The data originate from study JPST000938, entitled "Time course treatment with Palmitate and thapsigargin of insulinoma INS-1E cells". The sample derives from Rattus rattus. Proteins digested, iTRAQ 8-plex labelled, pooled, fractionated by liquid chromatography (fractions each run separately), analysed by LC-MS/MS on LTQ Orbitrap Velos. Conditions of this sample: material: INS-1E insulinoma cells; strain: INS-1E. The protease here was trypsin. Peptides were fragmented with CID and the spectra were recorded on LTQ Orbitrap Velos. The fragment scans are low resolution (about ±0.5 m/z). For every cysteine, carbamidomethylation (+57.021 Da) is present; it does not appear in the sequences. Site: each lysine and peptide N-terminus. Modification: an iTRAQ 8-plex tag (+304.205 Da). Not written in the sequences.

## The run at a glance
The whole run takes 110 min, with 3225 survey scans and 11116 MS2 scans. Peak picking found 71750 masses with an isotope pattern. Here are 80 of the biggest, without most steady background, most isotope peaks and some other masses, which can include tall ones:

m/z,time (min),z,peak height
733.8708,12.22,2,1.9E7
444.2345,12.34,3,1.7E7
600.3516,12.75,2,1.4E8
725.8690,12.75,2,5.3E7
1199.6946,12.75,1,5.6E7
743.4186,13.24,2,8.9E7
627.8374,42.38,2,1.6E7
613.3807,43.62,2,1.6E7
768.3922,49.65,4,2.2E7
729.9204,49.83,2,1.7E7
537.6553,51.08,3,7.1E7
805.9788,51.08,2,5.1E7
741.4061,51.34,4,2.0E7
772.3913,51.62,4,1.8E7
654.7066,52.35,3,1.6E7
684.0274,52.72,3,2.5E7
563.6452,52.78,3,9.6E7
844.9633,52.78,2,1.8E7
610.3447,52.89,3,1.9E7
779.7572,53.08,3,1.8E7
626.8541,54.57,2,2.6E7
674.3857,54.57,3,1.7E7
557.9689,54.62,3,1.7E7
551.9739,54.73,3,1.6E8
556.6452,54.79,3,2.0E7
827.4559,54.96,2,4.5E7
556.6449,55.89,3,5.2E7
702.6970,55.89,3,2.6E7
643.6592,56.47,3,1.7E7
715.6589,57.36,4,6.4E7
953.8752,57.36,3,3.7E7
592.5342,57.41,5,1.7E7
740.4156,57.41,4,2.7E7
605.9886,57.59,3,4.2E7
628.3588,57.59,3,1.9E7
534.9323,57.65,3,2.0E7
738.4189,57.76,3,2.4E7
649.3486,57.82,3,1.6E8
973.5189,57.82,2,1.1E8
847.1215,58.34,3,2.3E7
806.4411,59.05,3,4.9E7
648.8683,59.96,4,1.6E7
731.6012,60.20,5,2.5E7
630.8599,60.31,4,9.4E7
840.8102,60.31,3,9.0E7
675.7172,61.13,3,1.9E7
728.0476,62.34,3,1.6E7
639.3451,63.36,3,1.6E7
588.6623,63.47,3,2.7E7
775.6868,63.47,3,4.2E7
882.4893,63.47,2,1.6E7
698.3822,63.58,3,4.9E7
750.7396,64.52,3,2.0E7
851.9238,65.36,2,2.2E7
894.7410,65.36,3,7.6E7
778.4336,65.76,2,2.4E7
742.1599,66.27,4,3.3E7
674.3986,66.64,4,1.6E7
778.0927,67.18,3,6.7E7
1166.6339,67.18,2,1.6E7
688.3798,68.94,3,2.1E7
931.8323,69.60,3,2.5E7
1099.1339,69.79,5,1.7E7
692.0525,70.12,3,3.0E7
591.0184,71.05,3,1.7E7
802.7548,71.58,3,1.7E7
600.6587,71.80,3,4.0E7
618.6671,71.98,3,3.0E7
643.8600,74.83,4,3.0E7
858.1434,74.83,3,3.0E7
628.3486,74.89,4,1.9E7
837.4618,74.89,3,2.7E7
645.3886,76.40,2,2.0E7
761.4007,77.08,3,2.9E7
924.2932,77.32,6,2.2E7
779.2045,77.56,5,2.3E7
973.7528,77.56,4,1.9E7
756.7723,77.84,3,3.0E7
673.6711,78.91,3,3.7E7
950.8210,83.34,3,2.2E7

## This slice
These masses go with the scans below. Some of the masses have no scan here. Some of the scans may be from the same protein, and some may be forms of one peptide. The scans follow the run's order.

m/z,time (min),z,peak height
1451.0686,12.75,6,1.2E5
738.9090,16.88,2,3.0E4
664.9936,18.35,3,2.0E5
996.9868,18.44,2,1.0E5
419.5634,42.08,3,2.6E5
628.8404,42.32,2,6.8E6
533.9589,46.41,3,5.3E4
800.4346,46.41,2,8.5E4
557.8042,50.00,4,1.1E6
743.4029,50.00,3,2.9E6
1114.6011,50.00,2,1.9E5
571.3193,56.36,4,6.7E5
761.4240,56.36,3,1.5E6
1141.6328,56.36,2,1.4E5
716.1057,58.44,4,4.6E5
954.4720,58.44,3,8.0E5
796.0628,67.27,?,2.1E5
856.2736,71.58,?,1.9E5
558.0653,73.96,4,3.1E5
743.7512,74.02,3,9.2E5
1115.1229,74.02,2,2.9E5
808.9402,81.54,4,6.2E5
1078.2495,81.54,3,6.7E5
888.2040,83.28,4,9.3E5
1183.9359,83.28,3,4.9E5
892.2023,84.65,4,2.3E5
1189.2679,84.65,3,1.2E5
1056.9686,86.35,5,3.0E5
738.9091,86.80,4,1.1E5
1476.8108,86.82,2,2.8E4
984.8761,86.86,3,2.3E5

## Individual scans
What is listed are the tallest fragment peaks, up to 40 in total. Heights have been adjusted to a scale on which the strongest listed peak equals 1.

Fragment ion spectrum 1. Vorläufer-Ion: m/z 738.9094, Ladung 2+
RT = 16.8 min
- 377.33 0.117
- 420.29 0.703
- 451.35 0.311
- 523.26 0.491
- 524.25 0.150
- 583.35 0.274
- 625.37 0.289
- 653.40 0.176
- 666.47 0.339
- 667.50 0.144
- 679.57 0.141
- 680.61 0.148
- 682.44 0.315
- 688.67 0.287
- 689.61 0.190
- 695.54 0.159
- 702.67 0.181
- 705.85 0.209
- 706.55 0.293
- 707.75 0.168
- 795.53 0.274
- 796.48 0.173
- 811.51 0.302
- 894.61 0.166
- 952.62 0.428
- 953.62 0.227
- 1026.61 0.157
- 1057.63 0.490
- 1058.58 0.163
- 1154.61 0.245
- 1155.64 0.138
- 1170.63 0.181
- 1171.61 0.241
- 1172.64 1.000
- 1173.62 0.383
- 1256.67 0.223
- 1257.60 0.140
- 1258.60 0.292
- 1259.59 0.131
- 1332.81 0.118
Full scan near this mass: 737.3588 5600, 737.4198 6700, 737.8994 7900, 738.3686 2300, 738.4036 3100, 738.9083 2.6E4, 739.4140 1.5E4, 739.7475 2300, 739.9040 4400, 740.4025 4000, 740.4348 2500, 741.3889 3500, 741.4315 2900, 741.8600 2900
Candidate: DYVESQK
Probability correct: 98%
Protein: small monomeric GTPase (Rab37, A0A8I6ALE4, Rattus norvegicus)
Labelled peaks: b1 at 420.29, y1 at 451.35, b2 at 583.35, y3 at 666.47, y3 M+1 at 667.50, b3 at 682.44, y4 at 795.53, y4 M+1 at 796.48, b4 at 811.51, y5 at 894.61, b6 at 1026.61, y6 at 1057.63, y6 M+1 at 1058.58

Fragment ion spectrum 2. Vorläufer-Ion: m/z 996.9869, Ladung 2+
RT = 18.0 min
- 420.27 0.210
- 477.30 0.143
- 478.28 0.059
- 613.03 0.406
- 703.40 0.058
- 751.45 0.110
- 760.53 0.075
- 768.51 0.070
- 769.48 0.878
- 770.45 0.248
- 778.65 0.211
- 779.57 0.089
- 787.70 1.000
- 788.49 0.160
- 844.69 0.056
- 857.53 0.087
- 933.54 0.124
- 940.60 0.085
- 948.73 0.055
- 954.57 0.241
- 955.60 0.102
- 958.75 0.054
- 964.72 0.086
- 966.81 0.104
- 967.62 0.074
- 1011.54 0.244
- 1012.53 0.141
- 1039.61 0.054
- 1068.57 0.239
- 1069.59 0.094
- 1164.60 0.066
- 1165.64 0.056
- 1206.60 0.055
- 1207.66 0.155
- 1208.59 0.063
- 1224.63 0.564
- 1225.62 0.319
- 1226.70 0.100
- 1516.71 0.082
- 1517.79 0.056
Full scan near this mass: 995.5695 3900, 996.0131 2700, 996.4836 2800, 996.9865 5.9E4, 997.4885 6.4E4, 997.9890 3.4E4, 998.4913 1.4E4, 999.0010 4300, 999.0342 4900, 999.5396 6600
Candidate: DSFDGRGPPGPESQSR
Probability correct: 99%
Protein: Nuclear receptor coactivator 5 (Ncoa5, A0A8I6AHM9, Rattus norvegicus)
Labelled peaks: b1 at 420.27, y4 at 477.30, y4 M+1 at 478.28, y12(2+) at 613.03, y6 at 703.40, b4-H2O at 751.45, y7 at 760.53, b4 at 769.48, b4 M+1 at 770.45, y15-H2O(2+) at 778.65, y15(2+) at 787.70, y8 at 857.53, y9 or a6 at 954.57, y10 at 1011.54, y10 M+1 at 1012.53, b7 at 1039.61, y12-H2O at 1206.60, y12-NH3 at 1207.66, y12-NH3 M+1 at 1208.59, y12 at 1224.63, y12 M+1 at 1225.62, b12 at 1516.71, b12 M+1 at 1517.79

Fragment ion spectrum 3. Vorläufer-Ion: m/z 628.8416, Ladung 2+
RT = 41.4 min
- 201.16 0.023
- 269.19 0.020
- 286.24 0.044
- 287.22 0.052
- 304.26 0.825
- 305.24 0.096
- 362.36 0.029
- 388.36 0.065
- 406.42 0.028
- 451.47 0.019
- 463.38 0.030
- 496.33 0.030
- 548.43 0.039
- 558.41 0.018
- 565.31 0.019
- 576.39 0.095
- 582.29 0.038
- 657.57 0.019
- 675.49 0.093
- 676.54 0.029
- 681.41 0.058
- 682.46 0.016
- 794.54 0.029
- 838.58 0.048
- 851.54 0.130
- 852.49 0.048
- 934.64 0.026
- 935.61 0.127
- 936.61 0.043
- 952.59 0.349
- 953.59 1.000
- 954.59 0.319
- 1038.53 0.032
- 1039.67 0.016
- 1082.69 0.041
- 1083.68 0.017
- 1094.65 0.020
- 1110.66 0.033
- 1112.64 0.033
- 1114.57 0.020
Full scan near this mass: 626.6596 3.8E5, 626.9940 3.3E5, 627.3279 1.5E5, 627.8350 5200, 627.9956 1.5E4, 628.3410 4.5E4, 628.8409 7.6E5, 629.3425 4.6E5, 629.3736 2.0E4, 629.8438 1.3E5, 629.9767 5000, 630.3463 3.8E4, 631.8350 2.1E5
Candidate: TGLVYDER
Probability correct: 99%
Protein: Protein deacetylase HDAC6 (Hdac6, A0A1L5YJQ7, Rattus norvegicus)
Labelled peaks: y2-H2O at 286.24, y2-NH3 at 287.22, y2 at 304.26, b1 at 406.42, b2 at 463.38, a3 at 548.43, b3-H2O at 558.41, y4-NH3 at 565.31, b3 at 576.39, y4 at 582.29, b4-H2O at 657.57, b4 at 675.49, b4 M+1 at 676.54, y5 at 681.41, y5 M+1 at 682.46, y6 at 794.54, b5 at 838.58, y7 at 851.54, y7 M+1 at 852.49, b6-H2O at 935.61, b6 at 953.59, b6 M+1 at 954.59, b7 at 1082.69, b7 M+1 at 1083.68

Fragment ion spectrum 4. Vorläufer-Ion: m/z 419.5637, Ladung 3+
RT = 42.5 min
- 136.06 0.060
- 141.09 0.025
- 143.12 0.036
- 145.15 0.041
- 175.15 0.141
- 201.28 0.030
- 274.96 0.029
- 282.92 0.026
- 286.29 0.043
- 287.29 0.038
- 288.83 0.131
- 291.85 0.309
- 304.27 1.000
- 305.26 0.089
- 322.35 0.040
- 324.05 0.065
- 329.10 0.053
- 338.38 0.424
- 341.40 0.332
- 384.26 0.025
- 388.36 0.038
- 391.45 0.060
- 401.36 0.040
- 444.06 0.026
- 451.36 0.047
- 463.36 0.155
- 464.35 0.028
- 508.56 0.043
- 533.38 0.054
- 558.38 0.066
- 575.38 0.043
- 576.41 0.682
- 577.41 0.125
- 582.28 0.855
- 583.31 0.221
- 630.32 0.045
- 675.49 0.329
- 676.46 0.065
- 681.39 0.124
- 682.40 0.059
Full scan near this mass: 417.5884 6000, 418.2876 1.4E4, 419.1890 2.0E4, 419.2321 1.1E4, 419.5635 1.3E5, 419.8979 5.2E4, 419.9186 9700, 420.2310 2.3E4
The same neutral mass as scan 3, in a different charge state. Shared peaks include that scan's b2, b3, b4, y2, y4 and y5.
Candidate: TGLVYDER
Probability correct: 99%
Protein: Protein deacetylase HDAC6 (Hdac6, A0A1L5YJQ7, Rattus norvegicus)
Labelled peaks: imm Y at 136.06, y1 at 175.15, y2-H2O at 286.29, b3(2+) at 288.83, y4(2+) at 291.85, y2 at 304.27, b4(2+) at 338.38, y5(2+) at 341.40, b2 at 463.36, b2 M+1 at 464.35, b3-H2O at 558.38, b3 at 576.41, b3 M+1 at 577.41, y4 at 582.28, y4 M+1 at 583.31, b4 at 675.49, b4 M+1 at 676.46, y5 at 681.39, y5 M+1 at 682.40

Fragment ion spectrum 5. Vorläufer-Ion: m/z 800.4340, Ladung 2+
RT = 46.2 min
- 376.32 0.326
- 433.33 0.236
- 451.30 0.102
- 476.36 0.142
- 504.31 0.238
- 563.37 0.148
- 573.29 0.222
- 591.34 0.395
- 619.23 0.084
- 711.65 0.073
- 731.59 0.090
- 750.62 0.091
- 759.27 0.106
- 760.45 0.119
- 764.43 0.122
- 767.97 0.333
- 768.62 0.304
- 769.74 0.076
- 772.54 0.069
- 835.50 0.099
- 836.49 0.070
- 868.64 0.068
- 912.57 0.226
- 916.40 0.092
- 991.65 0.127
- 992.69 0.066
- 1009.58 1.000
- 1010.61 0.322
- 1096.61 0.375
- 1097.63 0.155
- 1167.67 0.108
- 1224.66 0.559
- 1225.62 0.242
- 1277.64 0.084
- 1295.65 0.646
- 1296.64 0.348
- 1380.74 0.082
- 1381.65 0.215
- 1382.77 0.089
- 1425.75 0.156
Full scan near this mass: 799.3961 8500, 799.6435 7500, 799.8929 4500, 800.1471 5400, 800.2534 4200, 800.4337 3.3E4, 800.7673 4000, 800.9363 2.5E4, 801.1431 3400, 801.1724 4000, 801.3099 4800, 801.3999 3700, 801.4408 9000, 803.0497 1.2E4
Candidate: AGASPPPVSELDR
Probability correct: 99%
Protein: Transmembrane protein 160 (Tmem160, A0ABK0LXL8, Rattus norvegicus)
Labelled peaks: b1 at 376.32, b2 at 433.33, a3 at 476.36, b3 at 504.31, a4 at 563.37, b4-H2O at 573.29, b4 at 591.34, y5 at 619.23, y8 at 912.57, y9-H2O at 991.65, y9-H2O M+1 at 992.69, y9 at 1009.58, y9 M+1 at 1010.61, y10 at 1096.61, y10 M+1 at 1097.63, y11 at 1167.67, y12 at 1224.66, y12 M+1 at 1225.62, b12 at 1425.75

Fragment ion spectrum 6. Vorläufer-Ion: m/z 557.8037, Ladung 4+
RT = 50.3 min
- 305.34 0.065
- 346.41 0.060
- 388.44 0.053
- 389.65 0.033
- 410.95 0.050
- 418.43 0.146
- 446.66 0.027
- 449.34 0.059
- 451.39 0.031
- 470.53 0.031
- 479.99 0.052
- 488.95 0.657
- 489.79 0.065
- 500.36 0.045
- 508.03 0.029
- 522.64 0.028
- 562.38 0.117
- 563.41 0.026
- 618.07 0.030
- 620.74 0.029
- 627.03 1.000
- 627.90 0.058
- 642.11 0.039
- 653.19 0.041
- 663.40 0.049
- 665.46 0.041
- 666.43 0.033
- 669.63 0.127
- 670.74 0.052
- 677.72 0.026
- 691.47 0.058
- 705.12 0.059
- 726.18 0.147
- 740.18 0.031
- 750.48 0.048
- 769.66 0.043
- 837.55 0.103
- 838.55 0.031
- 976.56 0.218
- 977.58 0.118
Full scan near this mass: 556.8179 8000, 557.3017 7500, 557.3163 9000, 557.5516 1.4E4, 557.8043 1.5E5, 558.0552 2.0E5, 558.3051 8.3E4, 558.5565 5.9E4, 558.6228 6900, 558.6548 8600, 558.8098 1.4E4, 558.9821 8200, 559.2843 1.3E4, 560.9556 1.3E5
Candidate: SGLEEKPESYDIPR
Probability correct: 99%
Protein: COX15 homolog, cytochrome c oxidase assembly protein (Yeast), isoform CRA_a (Cox15, A6JHD6, Rattus norvegicus)
Labelled peaks: b2 at 449.34, y8(2+) at 488.95, y4 at 500.36, b3 at 562.38, b3 M+1 at 563.41, b6(2+) at 627.03, y5 at 663.40, b4 at 691.47, y9(2+) at 705.12, b8(2+) at 740.18, y6 at 750.48, y10(2+) at 769.66, y8 at 976.56, y8 M+1 at 977.58

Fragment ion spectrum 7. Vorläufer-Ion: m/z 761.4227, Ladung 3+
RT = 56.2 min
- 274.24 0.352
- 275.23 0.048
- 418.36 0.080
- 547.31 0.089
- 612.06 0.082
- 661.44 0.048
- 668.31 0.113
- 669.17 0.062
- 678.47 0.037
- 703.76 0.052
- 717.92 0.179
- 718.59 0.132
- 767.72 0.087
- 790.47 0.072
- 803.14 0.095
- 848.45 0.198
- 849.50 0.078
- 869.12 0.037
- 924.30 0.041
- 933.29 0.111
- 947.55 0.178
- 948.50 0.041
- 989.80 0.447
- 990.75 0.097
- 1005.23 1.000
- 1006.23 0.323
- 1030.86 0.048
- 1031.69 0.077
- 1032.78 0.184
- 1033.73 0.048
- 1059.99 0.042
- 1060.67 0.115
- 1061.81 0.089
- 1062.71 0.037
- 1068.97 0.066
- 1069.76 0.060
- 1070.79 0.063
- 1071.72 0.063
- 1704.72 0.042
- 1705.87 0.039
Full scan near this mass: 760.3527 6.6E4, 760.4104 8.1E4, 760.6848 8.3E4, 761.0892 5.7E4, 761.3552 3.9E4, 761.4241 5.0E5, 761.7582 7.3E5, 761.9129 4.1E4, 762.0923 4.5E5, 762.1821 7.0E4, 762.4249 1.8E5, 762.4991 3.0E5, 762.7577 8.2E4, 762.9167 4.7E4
Candidate: IENEKLVVACEDVR
Probability correct: 99%
Protein: Thyroid hormone receptor interactor 11 (Trip11, A0A8I5ZKA2, Rattus norvegicus)
Labelled peaks: y2 at 274.24, b1 at 418.36, b2 at 547.31, b5(2+) at 612.06, b3 at 661.44, b6(2+) at 668.31, y5 at 678.47, b7(2+) at 717.92, b8(2+) at 767.72, b4 at 790.47, b9(2+) at 803.14, y7 at 848.45, y7 M+1 at 849.50, y13(2+) at 933.29, y8 at 947.55, y8 M+1 at 948.50, b12(2+) at 1005.23, y9 at 1060.67, y9 M+1 at 1061.81

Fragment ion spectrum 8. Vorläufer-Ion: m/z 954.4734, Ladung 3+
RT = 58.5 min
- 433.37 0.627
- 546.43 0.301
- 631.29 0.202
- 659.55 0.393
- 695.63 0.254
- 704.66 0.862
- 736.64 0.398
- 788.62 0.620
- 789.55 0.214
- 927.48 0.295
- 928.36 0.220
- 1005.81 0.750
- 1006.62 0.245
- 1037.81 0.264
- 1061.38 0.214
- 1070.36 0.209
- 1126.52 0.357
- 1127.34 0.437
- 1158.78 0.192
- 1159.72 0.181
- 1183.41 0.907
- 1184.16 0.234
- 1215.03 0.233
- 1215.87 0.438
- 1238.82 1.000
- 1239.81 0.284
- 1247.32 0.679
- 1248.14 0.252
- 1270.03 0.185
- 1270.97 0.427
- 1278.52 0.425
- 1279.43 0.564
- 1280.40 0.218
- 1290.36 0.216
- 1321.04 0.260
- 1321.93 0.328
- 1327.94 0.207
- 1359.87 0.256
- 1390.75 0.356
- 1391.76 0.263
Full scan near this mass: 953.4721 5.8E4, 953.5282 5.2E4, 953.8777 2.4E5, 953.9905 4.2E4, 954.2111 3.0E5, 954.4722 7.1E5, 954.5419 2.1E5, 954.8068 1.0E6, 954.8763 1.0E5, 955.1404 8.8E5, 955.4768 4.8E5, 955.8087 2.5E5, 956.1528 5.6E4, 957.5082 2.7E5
Candidate: QLIEPVQYDEQGM[+15.9949]AFSTSEGRR
Probability correct: 90%
Protein: Small ribosomal subunit protein uS9m (Mrps9, A6INQ7, Rattus norvegicus)
Labelled peaks: b1 at 433.37, b2 at 546.43, b3 at 659.55, y13(2+) at 736.64, b4 at 788.62, b4 M+1 at 789.55, y18(2+) at 1037.81, b16-H2O(2+) at 1070.36, y20(2+) at 1158.78, y21(2+) at 1215.03, b9 at 1390.75, b9 M+1 at 1391.76

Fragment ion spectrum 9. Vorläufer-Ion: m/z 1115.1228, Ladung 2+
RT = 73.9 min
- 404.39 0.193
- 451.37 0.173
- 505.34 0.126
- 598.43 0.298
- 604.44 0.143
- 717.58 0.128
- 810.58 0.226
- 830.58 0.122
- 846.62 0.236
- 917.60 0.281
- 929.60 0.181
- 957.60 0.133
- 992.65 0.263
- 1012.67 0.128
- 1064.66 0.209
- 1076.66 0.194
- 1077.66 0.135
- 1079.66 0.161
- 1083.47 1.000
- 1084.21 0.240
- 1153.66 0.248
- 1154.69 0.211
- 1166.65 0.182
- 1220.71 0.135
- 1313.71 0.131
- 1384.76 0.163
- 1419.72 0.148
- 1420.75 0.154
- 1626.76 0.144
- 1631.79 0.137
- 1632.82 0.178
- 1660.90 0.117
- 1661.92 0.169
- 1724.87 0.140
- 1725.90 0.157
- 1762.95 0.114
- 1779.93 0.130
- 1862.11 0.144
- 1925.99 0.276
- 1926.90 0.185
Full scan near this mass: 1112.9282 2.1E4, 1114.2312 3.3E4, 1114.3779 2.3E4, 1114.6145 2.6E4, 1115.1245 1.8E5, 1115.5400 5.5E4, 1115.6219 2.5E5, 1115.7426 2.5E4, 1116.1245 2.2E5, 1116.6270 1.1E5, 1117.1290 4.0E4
Candidate: VTPVEVM[+15.9949]PVFPDFK
Probability correct: 99%
Protein: RNA polymerase II-associated factor 1 homolog (Paf1, Q4V886, Rattus norvegicus)
Labelled peaks: b1 at 404.39, y1 at 451.37, b2 at 505.34, y2 at 598.43, y4 at 810.58, b5 at 830.58, b6 at 929.60, y5 at 957.60, b7 at 1076.66, b7 M+1 at 1077.66, y7 at 1153.66, y7 M+1 at 1154.69, b10 at 1419.72, b10 M+1 at 1420.75, b12 at 1631.79, y12 at 1724.87, y12 M+1 at 1725.90

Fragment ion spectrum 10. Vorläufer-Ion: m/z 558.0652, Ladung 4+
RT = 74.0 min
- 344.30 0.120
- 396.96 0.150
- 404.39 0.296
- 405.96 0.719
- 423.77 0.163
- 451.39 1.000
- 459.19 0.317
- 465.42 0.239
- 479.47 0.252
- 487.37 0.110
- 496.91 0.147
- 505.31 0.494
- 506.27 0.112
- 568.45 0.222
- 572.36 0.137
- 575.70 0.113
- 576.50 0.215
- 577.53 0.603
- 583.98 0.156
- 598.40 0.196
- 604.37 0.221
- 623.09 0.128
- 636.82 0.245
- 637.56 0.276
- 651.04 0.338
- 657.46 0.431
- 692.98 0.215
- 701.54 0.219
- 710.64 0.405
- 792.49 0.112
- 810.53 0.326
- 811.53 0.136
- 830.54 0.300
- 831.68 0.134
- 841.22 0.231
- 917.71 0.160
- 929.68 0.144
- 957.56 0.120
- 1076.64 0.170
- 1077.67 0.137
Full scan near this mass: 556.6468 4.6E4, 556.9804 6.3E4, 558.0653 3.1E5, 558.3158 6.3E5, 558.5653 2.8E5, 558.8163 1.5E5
Same neutral mass as scan 9, in a different charge state and at about the same time. Shared peaks include that scan's b2, b5, b6, b7, y1, y2, y4 and y5.
Candidate: VTPVEVM[+15.9949]PVFPDFK
Probability correct: 99%
Protein: RNA polymerase II-associated factor 1 homolog (Paf1, Q4V886, Rattus norvegicus)
Labelled peaks: b1 at 404.39, y4(2+) at 405.96, y1 at 451.39, y5(2+) at 479.47, b2-H2O at 487.37, b2 at 505.31, b2 M+1 at 506.27, y7-H2O(2+) at 568.45, y7(2+) at 577.53, y2 at 598.40, b9(2+) at 636.82, y8(2+) at 651.04, b4 at 701.54, b10(2+) at 710.64, y4-H2O at 792.49, y4 at 810.53, y4 M+1 at 811.53, b5 at 830.54, b5 M+1 at 831.68, b6 at 929.68, y5 at 957.56, b7 at 1076.64, b7 M+1 at 1077.67

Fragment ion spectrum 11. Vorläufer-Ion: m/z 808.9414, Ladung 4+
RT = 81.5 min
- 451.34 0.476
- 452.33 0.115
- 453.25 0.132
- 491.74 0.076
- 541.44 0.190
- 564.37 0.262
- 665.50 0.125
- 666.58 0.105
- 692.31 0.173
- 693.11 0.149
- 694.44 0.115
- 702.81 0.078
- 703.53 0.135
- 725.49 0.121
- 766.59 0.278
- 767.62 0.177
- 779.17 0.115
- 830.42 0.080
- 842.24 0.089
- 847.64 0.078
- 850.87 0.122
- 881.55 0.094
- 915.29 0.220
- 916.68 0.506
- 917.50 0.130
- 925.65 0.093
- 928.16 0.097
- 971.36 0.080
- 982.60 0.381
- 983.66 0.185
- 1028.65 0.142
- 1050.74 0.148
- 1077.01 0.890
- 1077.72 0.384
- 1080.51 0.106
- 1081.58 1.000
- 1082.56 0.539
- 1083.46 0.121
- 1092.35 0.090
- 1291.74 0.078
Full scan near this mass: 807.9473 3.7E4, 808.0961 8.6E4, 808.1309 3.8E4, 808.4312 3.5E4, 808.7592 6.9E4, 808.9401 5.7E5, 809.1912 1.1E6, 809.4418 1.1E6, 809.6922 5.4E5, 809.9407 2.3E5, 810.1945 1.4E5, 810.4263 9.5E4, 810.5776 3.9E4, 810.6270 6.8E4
Candidate: M[+15.9949]CLAADVPLIESGTAGYLGQVTTIK
Probability correct: 99%
Protein: SUMO-activating enzyme subunit 2 (Uba2, B1WC32, Rattus norvegicus)
Labelled peaks: y1 at 451.34, b6(2+) at 491.74, b7(2+) at 541.44, y2 at 564.37, y3 at 665.50, b10(2+) at 702.81, b3 at 725.49, y4 at 766.59, y4 M+1 at 767.62, b13-H2O(2+) at 830.42, y5-H2O at 847.64, y14(2+) at 850.87, y15(2+) at 915.29, b15-H2O(2+) at 916.68, b15(2+) at 925.65, y16(2+) at 971.36, b6 at 982.60, b6 M+1 at 983.66, y7 at 1050.74, y18(2+) at 1077.01, b7 at 1081.58, b7 M+1 at 1082.56, b18(2+) at 1092.35, b9 at 1291.74

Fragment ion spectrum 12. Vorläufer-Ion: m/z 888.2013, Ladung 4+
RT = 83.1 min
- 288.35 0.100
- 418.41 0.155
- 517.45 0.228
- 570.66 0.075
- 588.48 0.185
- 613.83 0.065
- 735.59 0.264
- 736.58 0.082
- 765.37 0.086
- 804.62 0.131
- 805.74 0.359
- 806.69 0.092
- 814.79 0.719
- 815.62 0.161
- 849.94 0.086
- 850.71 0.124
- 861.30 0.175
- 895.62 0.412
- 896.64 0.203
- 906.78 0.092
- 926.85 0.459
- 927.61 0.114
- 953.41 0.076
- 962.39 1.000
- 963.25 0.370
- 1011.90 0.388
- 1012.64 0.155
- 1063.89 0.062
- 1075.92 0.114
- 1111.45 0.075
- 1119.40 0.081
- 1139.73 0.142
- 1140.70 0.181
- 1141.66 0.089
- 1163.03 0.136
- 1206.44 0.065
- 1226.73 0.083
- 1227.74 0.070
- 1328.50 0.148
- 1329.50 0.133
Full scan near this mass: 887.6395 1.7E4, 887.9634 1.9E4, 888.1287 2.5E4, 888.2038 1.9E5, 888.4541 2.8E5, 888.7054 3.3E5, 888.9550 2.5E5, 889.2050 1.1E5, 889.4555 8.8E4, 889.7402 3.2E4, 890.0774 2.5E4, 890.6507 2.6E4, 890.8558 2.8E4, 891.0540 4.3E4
Candidate: LVAFCPFSSSQVALENANAVSEGVVHEDLR
Probability correct: 99%
Protein: Nucleolar protein 56 (Nop56, F7FCF9, Rattus norvegicus)
Labelled peaks: y2 at 288.35, b1 at 418.41, b2 at 517.45, b3 at 588.48, b8(2+) at 613.83, b4 at 735.59, b4 M+1 at 736.58, y23(3+) at 804.62, y15(2+) at 805.74, b12(2+) at 814.79, b5 at 895.62, b5 M+1 at 896.64, b14(2+) at 906.78, y17(2+) at 926.85, y18(2+) or b15-H2O(2+) at 962.39, y19(2+) at 1011.90, b17(2+) at 1063.89, y20(2+) at 1075.92, y21(2+) at 1119.40, b7 at 1139.73, y10 at 1140.70, y10 M+1 at 1141.66, y22(2+) at 1163.03, y23(2+) at 1206.44, b8 at 1226.73, b8 M+1 at 1227.74, y25(2+) at 1328.50

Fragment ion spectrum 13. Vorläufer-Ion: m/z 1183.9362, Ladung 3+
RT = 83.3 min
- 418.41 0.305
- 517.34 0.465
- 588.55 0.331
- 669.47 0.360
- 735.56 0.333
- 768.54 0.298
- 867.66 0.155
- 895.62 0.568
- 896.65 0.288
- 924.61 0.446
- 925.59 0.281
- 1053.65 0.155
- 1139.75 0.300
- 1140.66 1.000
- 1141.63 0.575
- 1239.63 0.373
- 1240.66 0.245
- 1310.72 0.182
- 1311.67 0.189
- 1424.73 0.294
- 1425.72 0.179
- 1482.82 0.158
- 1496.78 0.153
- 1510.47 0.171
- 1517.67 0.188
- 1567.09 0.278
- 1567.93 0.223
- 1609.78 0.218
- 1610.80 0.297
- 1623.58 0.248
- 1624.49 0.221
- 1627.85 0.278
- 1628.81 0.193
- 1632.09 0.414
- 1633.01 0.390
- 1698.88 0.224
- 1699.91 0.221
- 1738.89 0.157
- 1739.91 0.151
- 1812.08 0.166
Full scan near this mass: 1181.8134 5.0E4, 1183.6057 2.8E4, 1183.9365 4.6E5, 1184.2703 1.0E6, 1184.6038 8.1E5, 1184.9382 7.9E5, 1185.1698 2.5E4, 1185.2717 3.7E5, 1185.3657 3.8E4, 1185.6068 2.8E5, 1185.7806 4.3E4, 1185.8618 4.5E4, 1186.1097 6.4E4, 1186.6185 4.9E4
Same neutral mass as scan 12, at another charge and at about the same time. Recurring here: that scan's b1, b2, b3, b4, b5, b7 and y10.
Candidate: LVAFCPFSSSQVALENANAVSEGVVHEDLR
Probability correct: 99%
Protein: Nucleolar protein 56 (Nop56, F7FCF9, Rattus norvegicus)
Labelled peaks: b1 at 418.41, b2 at 517.34, b3 at 588.55, y5 at 669.47, b4 at 735.56, y6 at 768.54, y7 at 867.66, b5 at 895.62, b5 M+1 at 896.65, y8 at 924.61, y8 M+1 at 925.59, y9 at 1053.65, b7 at 1139.75, y10 at 1140.66, y10 M+1 at 1141.63, y11 at 1239.63, y11 M+1 at 1240.66, y12 at 1310.72, y13 at 1424.73, y13 M+1 at 1425.72, y28(2+) at 1517.67, y29(2+) at 1567.09, y15 at 1609.78, b12 at 1627.85, b12 M+1 at 1628.81, b28(2+) at 1632.09, b13 at 1698.88, b13 M+1 at 1699.91, y16 at 1738.89, y16 M+1 at 1739.91, b14 at 1812.08

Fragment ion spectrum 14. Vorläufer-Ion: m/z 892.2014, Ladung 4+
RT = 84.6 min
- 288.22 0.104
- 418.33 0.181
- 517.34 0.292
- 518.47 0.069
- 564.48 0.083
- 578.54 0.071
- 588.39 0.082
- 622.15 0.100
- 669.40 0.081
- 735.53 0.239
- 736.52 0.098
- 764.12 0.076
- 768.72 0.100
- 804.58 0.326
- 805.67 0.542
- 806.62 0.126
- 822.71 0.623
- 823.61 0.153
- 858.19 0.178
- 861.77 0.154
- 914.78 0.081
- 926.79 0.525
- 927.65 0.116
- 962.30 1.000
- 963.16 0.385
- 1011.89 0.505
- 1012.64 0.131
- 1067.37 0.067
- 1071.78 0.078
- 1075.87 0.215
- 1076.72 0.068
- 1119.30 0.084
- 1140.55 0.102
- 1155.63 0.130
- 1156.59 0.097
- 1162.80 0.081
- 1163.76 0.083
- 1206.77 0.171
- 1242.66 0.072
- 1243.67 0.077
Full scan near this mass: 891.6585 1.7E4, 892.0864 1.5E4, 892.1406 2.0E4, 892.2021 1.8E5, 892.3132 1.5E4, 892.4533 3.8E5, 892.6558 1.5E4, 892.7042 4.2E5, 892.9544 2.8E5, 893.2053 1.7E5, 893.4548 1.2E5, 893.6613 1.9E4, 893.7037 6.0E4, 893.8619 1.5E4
Relative to scan 13, this peptide measures about 15.99 Da heavier. Shared peaks include that scan's b1, b2, b3, b4, y5 and y10. Moved by the same mass: that scan's b7 to 1155.63.
Candidate: LVAFCP[+15.9949]FSSSQVALENANAVSEGVVHEDLR
Probability correct: 70%
Protein: Nucleolar protein 56 (Nop56, F7FCF9, Rattus norvegicus), if the peptide is right
Labelled peaks: y2 at 288.22, b1 at 418.33, b2 at 517.34, b2 M+1 at 518.47, b7(2+) at 578.54, b3 at 588.39, y5 at 669.40, b4 at 735.53, b4 M+1 at 736.52, y23(3+) at 804.58, y15(2+) at 805.67, b12(2+) at 822.71, b13(2+) at 858.19, y17(2+) at 926.79, y18(2+) at 962.30, y19(2+) at 1011.89, b17(2+) at 1071.78, y20(2+) at 1075.87, y21(2+) at 1119.30, y10 at 1140.55, b7 at 1155.63, b7 M+1 at 1156.59, y22(2+) at 1162.80, b8 at 1242.66

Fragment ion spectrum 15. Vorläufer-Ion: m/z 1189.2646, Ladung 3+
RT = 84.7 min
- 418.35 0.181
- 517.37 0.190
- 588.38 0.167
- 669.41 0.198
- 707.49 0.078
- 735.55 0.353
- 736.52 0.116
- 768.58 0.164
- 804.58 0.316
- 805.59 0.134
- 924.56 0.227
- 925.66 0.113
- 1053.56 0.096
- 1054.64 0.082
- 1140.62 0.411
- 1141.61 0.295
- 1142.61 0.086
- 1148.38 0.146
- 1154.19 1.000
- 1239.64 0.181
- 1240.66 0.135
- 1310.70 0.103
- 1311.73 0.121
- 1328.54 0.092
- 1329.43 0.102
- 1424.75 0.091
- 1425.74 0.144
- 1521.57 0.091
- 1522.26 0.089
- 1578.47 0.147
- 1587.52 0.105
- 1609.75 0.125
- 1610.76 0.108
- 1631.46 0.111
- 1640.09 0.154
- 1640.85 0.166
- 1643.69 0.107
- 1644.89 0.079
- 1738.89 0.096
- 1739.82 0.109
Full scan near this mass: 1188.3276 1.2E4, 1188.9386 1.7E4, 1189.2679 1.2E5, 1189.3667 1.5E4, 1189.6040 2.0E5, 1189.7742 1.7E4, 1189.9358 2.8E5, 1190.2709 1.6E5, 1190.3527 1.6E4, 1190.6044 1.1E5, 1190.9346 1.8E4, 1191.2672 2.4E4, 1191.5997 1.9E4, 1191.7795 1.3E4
Relative to scan 13, this peptide measures about 15.99 Da heavier. The peaks in common include that scan's y8, y9, y10, y11, y12, y13, y15 and y16. Moved by the same mass, divided by the ion's charge: scan 13's b28(2+) to 1640.09.
Candidate: LVAFCP[+15.9949]FSSSQVALENANAVSEGVVHEDLR
Probability correct: 70%
Protein: Nucleolar protein 56 (Nop56, F7FCF9, Rattus norvegicus), if the peptide is right
Labelled peaks: b1 at 418.35, b2 at 517.37, b3 at 588.38, y5 at 669.41, a4 at 707.49, b4 at 735.55, b4 M+1 at 736.52, y6 at 768.58, y23(3+) at 804.58, y8 at 924.56, y8 M+1 at 925.66, y9 at 1053.56, y9 M+1 at 1054.64, y10 at 1140.62, y10 M+1 at 1141.61, y11 at 1239.64, y11 M+1 at 1240.66, y12 at 1310.70, b9-H2O at 1311.73, y13 at 1424.75, y15 at 1609.75, y15 M+1 at 1610.76, b28(2+) at 1640.09, y16 at 1738.89, y16 M+1 at 1739.82

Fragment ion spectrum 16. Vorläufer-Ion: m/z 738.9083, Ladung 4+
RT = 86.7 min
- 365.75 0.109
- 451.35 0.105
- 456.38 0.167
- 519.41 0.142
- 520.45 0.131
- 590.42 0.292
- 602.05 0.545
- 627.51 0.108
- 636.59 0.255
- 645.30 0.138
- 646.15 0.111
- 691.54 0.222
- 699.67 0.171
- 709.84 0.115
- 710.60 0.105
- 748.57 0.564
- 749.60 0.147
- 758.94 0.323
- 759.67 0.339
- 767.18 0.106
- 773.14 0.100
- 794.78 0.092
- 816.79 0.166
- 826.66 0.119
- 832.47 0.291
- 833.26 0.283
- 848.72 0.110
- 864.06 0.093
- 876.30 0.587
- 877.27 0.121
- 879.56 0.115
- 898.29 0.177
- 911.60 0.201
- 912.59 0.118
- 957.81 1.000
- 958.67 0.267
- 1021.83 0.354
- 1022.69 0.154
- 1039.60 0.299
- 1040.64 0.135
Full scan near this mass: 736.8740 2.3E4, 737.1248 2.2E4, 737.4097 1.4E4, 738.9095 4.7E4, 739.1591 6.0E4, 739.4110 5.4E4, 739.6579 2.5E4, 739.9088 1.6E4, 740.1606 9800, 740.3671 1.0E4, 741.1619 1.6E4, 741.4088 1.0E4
Candidate: TLATGYQYSFPELGAALKDVVT
Probability correct: 99%
Protein: Short chain dehydrogenase/reductase family 39U, member 1 (Sdr39u1, A0A8I6AMY4, Rattus norvegicus)
Labelled peaks: b2 at 519.41, b3 at 590.42, b8(2+) at 602.05, b4 at 691.54, b5 at 748.57, b5 M+1 at 749.60, y12(2+) at 758.94, y14(2+) at 876.30, b13-H2O(2+) at 879.56, b6 at 911.60, b6 M+1 at 912.59, y15(2+) at 957.81, y16(2+) at 1021.83, b7 at 1039.60, b7 M+1 at 1040.64

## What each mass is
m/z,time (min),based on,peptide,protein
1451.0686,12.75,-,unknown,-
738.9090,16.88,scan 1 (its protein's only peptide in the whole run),DYVESQK,Rab37 (rests on one peptide)
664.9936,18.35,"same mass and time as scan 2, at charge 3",DSFDGRGPPGPESQSR,Ncoa5
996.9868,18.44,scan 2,DSFDGRGPPGPESQSR,Ncoa5
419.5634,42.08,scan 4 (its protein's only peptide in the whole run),TGLVYDER,Hdac6 (rests on one peptide)
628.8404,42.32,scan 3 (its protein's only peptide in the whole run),TGLVYDER,Hdac6 (rests on one peptide)
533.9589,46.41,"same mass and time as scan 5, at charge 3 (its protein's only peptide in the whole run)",AGASPPPVSELDR,Tmem160 (rests on one peptide)
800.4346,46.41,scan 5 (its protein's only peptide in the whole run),AGASPPPVSELDR,Tmem160 (rests on one peptide)
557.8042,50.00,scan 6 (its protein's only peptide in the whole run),SGLEEKPESYDIPR,Cox15 (rests on one peptide)
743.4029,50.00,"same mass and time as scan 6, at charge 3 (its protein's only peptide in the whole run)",SGLEEKPESYDIPR,Cox15 (rests on one peptide)
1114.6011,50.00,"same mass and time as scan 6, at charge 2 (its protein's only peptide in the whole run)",SGLEEKPESYDIPR,Cox15 (rests on one peptide)
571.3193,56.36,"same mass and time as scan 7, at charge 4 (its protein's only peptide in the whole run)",IENEKLVVACEDVR,Trip11 (rests on one peptide)
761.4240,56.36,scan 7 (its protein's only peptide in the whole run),IENEKLVVACEDVR,Trip11 (rests on one peptide)
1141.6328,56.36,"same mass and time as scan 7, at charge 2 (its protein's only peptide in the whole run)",IENEKLVVACEDVR,Trip11 (rests on one peptide)
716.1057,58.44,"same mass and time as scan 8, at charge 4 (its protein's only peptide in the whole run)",QLIEPVQYDEQGM[+15.9949]AFSTSEGRR,Mrps9 (rests on one peptide)
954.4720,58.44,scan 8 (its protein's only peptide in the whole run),QLIEPVQYDEQGM[+15.9949]AFSTSEGRR,Mrps9 (rests on one peptide)
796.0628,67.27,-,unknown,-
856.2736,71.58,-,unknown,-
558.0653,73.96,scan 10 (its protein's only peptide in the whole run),VTPVEVM[+15.9949]PVFPDFK,Paf1 (rests on one peptide)
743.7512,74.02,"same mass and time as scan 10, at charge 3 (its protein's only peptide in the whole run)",VTPVEVM[+15.9949]PVFPDFK,Paf1 (rests on one peptide)
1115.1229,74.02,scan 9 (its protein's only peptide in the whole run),VTPVEVM[+15.9949]PVFPDFK,Paf1 (rests on one peptide)
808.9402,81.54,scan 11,M[+15.9949]CLAADVPLIESGTAGYLGQVTTIK,Uba2
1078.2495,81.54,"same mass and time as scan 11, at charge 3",M[+15.9949]CLAADVPLIESGTAGYLGQVTTIK,Uba2
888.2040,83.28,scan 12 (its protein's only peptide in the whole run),LVAFCPFSSSQVALENANAVSEGVVHEDLR,Nop56 (rests on one peptide)
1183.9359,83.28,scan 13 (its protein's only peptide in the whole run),LVAFCPFSSSQVALENANAVSEGVVHEDLR,Nop56 (rests on one peptide)
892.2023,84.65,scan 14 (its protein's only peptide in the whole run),LVAFCP[+15.9949]FSSSQVALENANAVSEGVVHEDLR (uncertain),"Nop56, if the peptide is right (rests on one peptide)"
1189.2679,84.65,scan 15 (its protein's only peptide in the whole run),LVAFCP[+15.9949]FSSSQVALENANAVSEGVVHEDLR (uncertain),"Nop56, if the peptide is right (rests on one peptide)"
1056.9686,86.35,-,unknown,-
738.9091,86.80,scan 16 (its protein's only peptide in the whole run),TLATGYQYSFPELGAALKDVVT,Sdr39u1 (rests on one peptide)
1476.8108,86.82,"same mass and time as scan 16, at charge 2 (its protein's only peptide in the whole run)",TLATGYQYSFPELGAALKDVVT,Sdr39u1 (rests on one peptide)
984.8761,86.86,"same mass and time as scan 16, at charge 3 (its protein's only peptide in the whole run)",TLATGYQYSFPELGAALKDVVT,Sdr39u1 (rests on one peptide)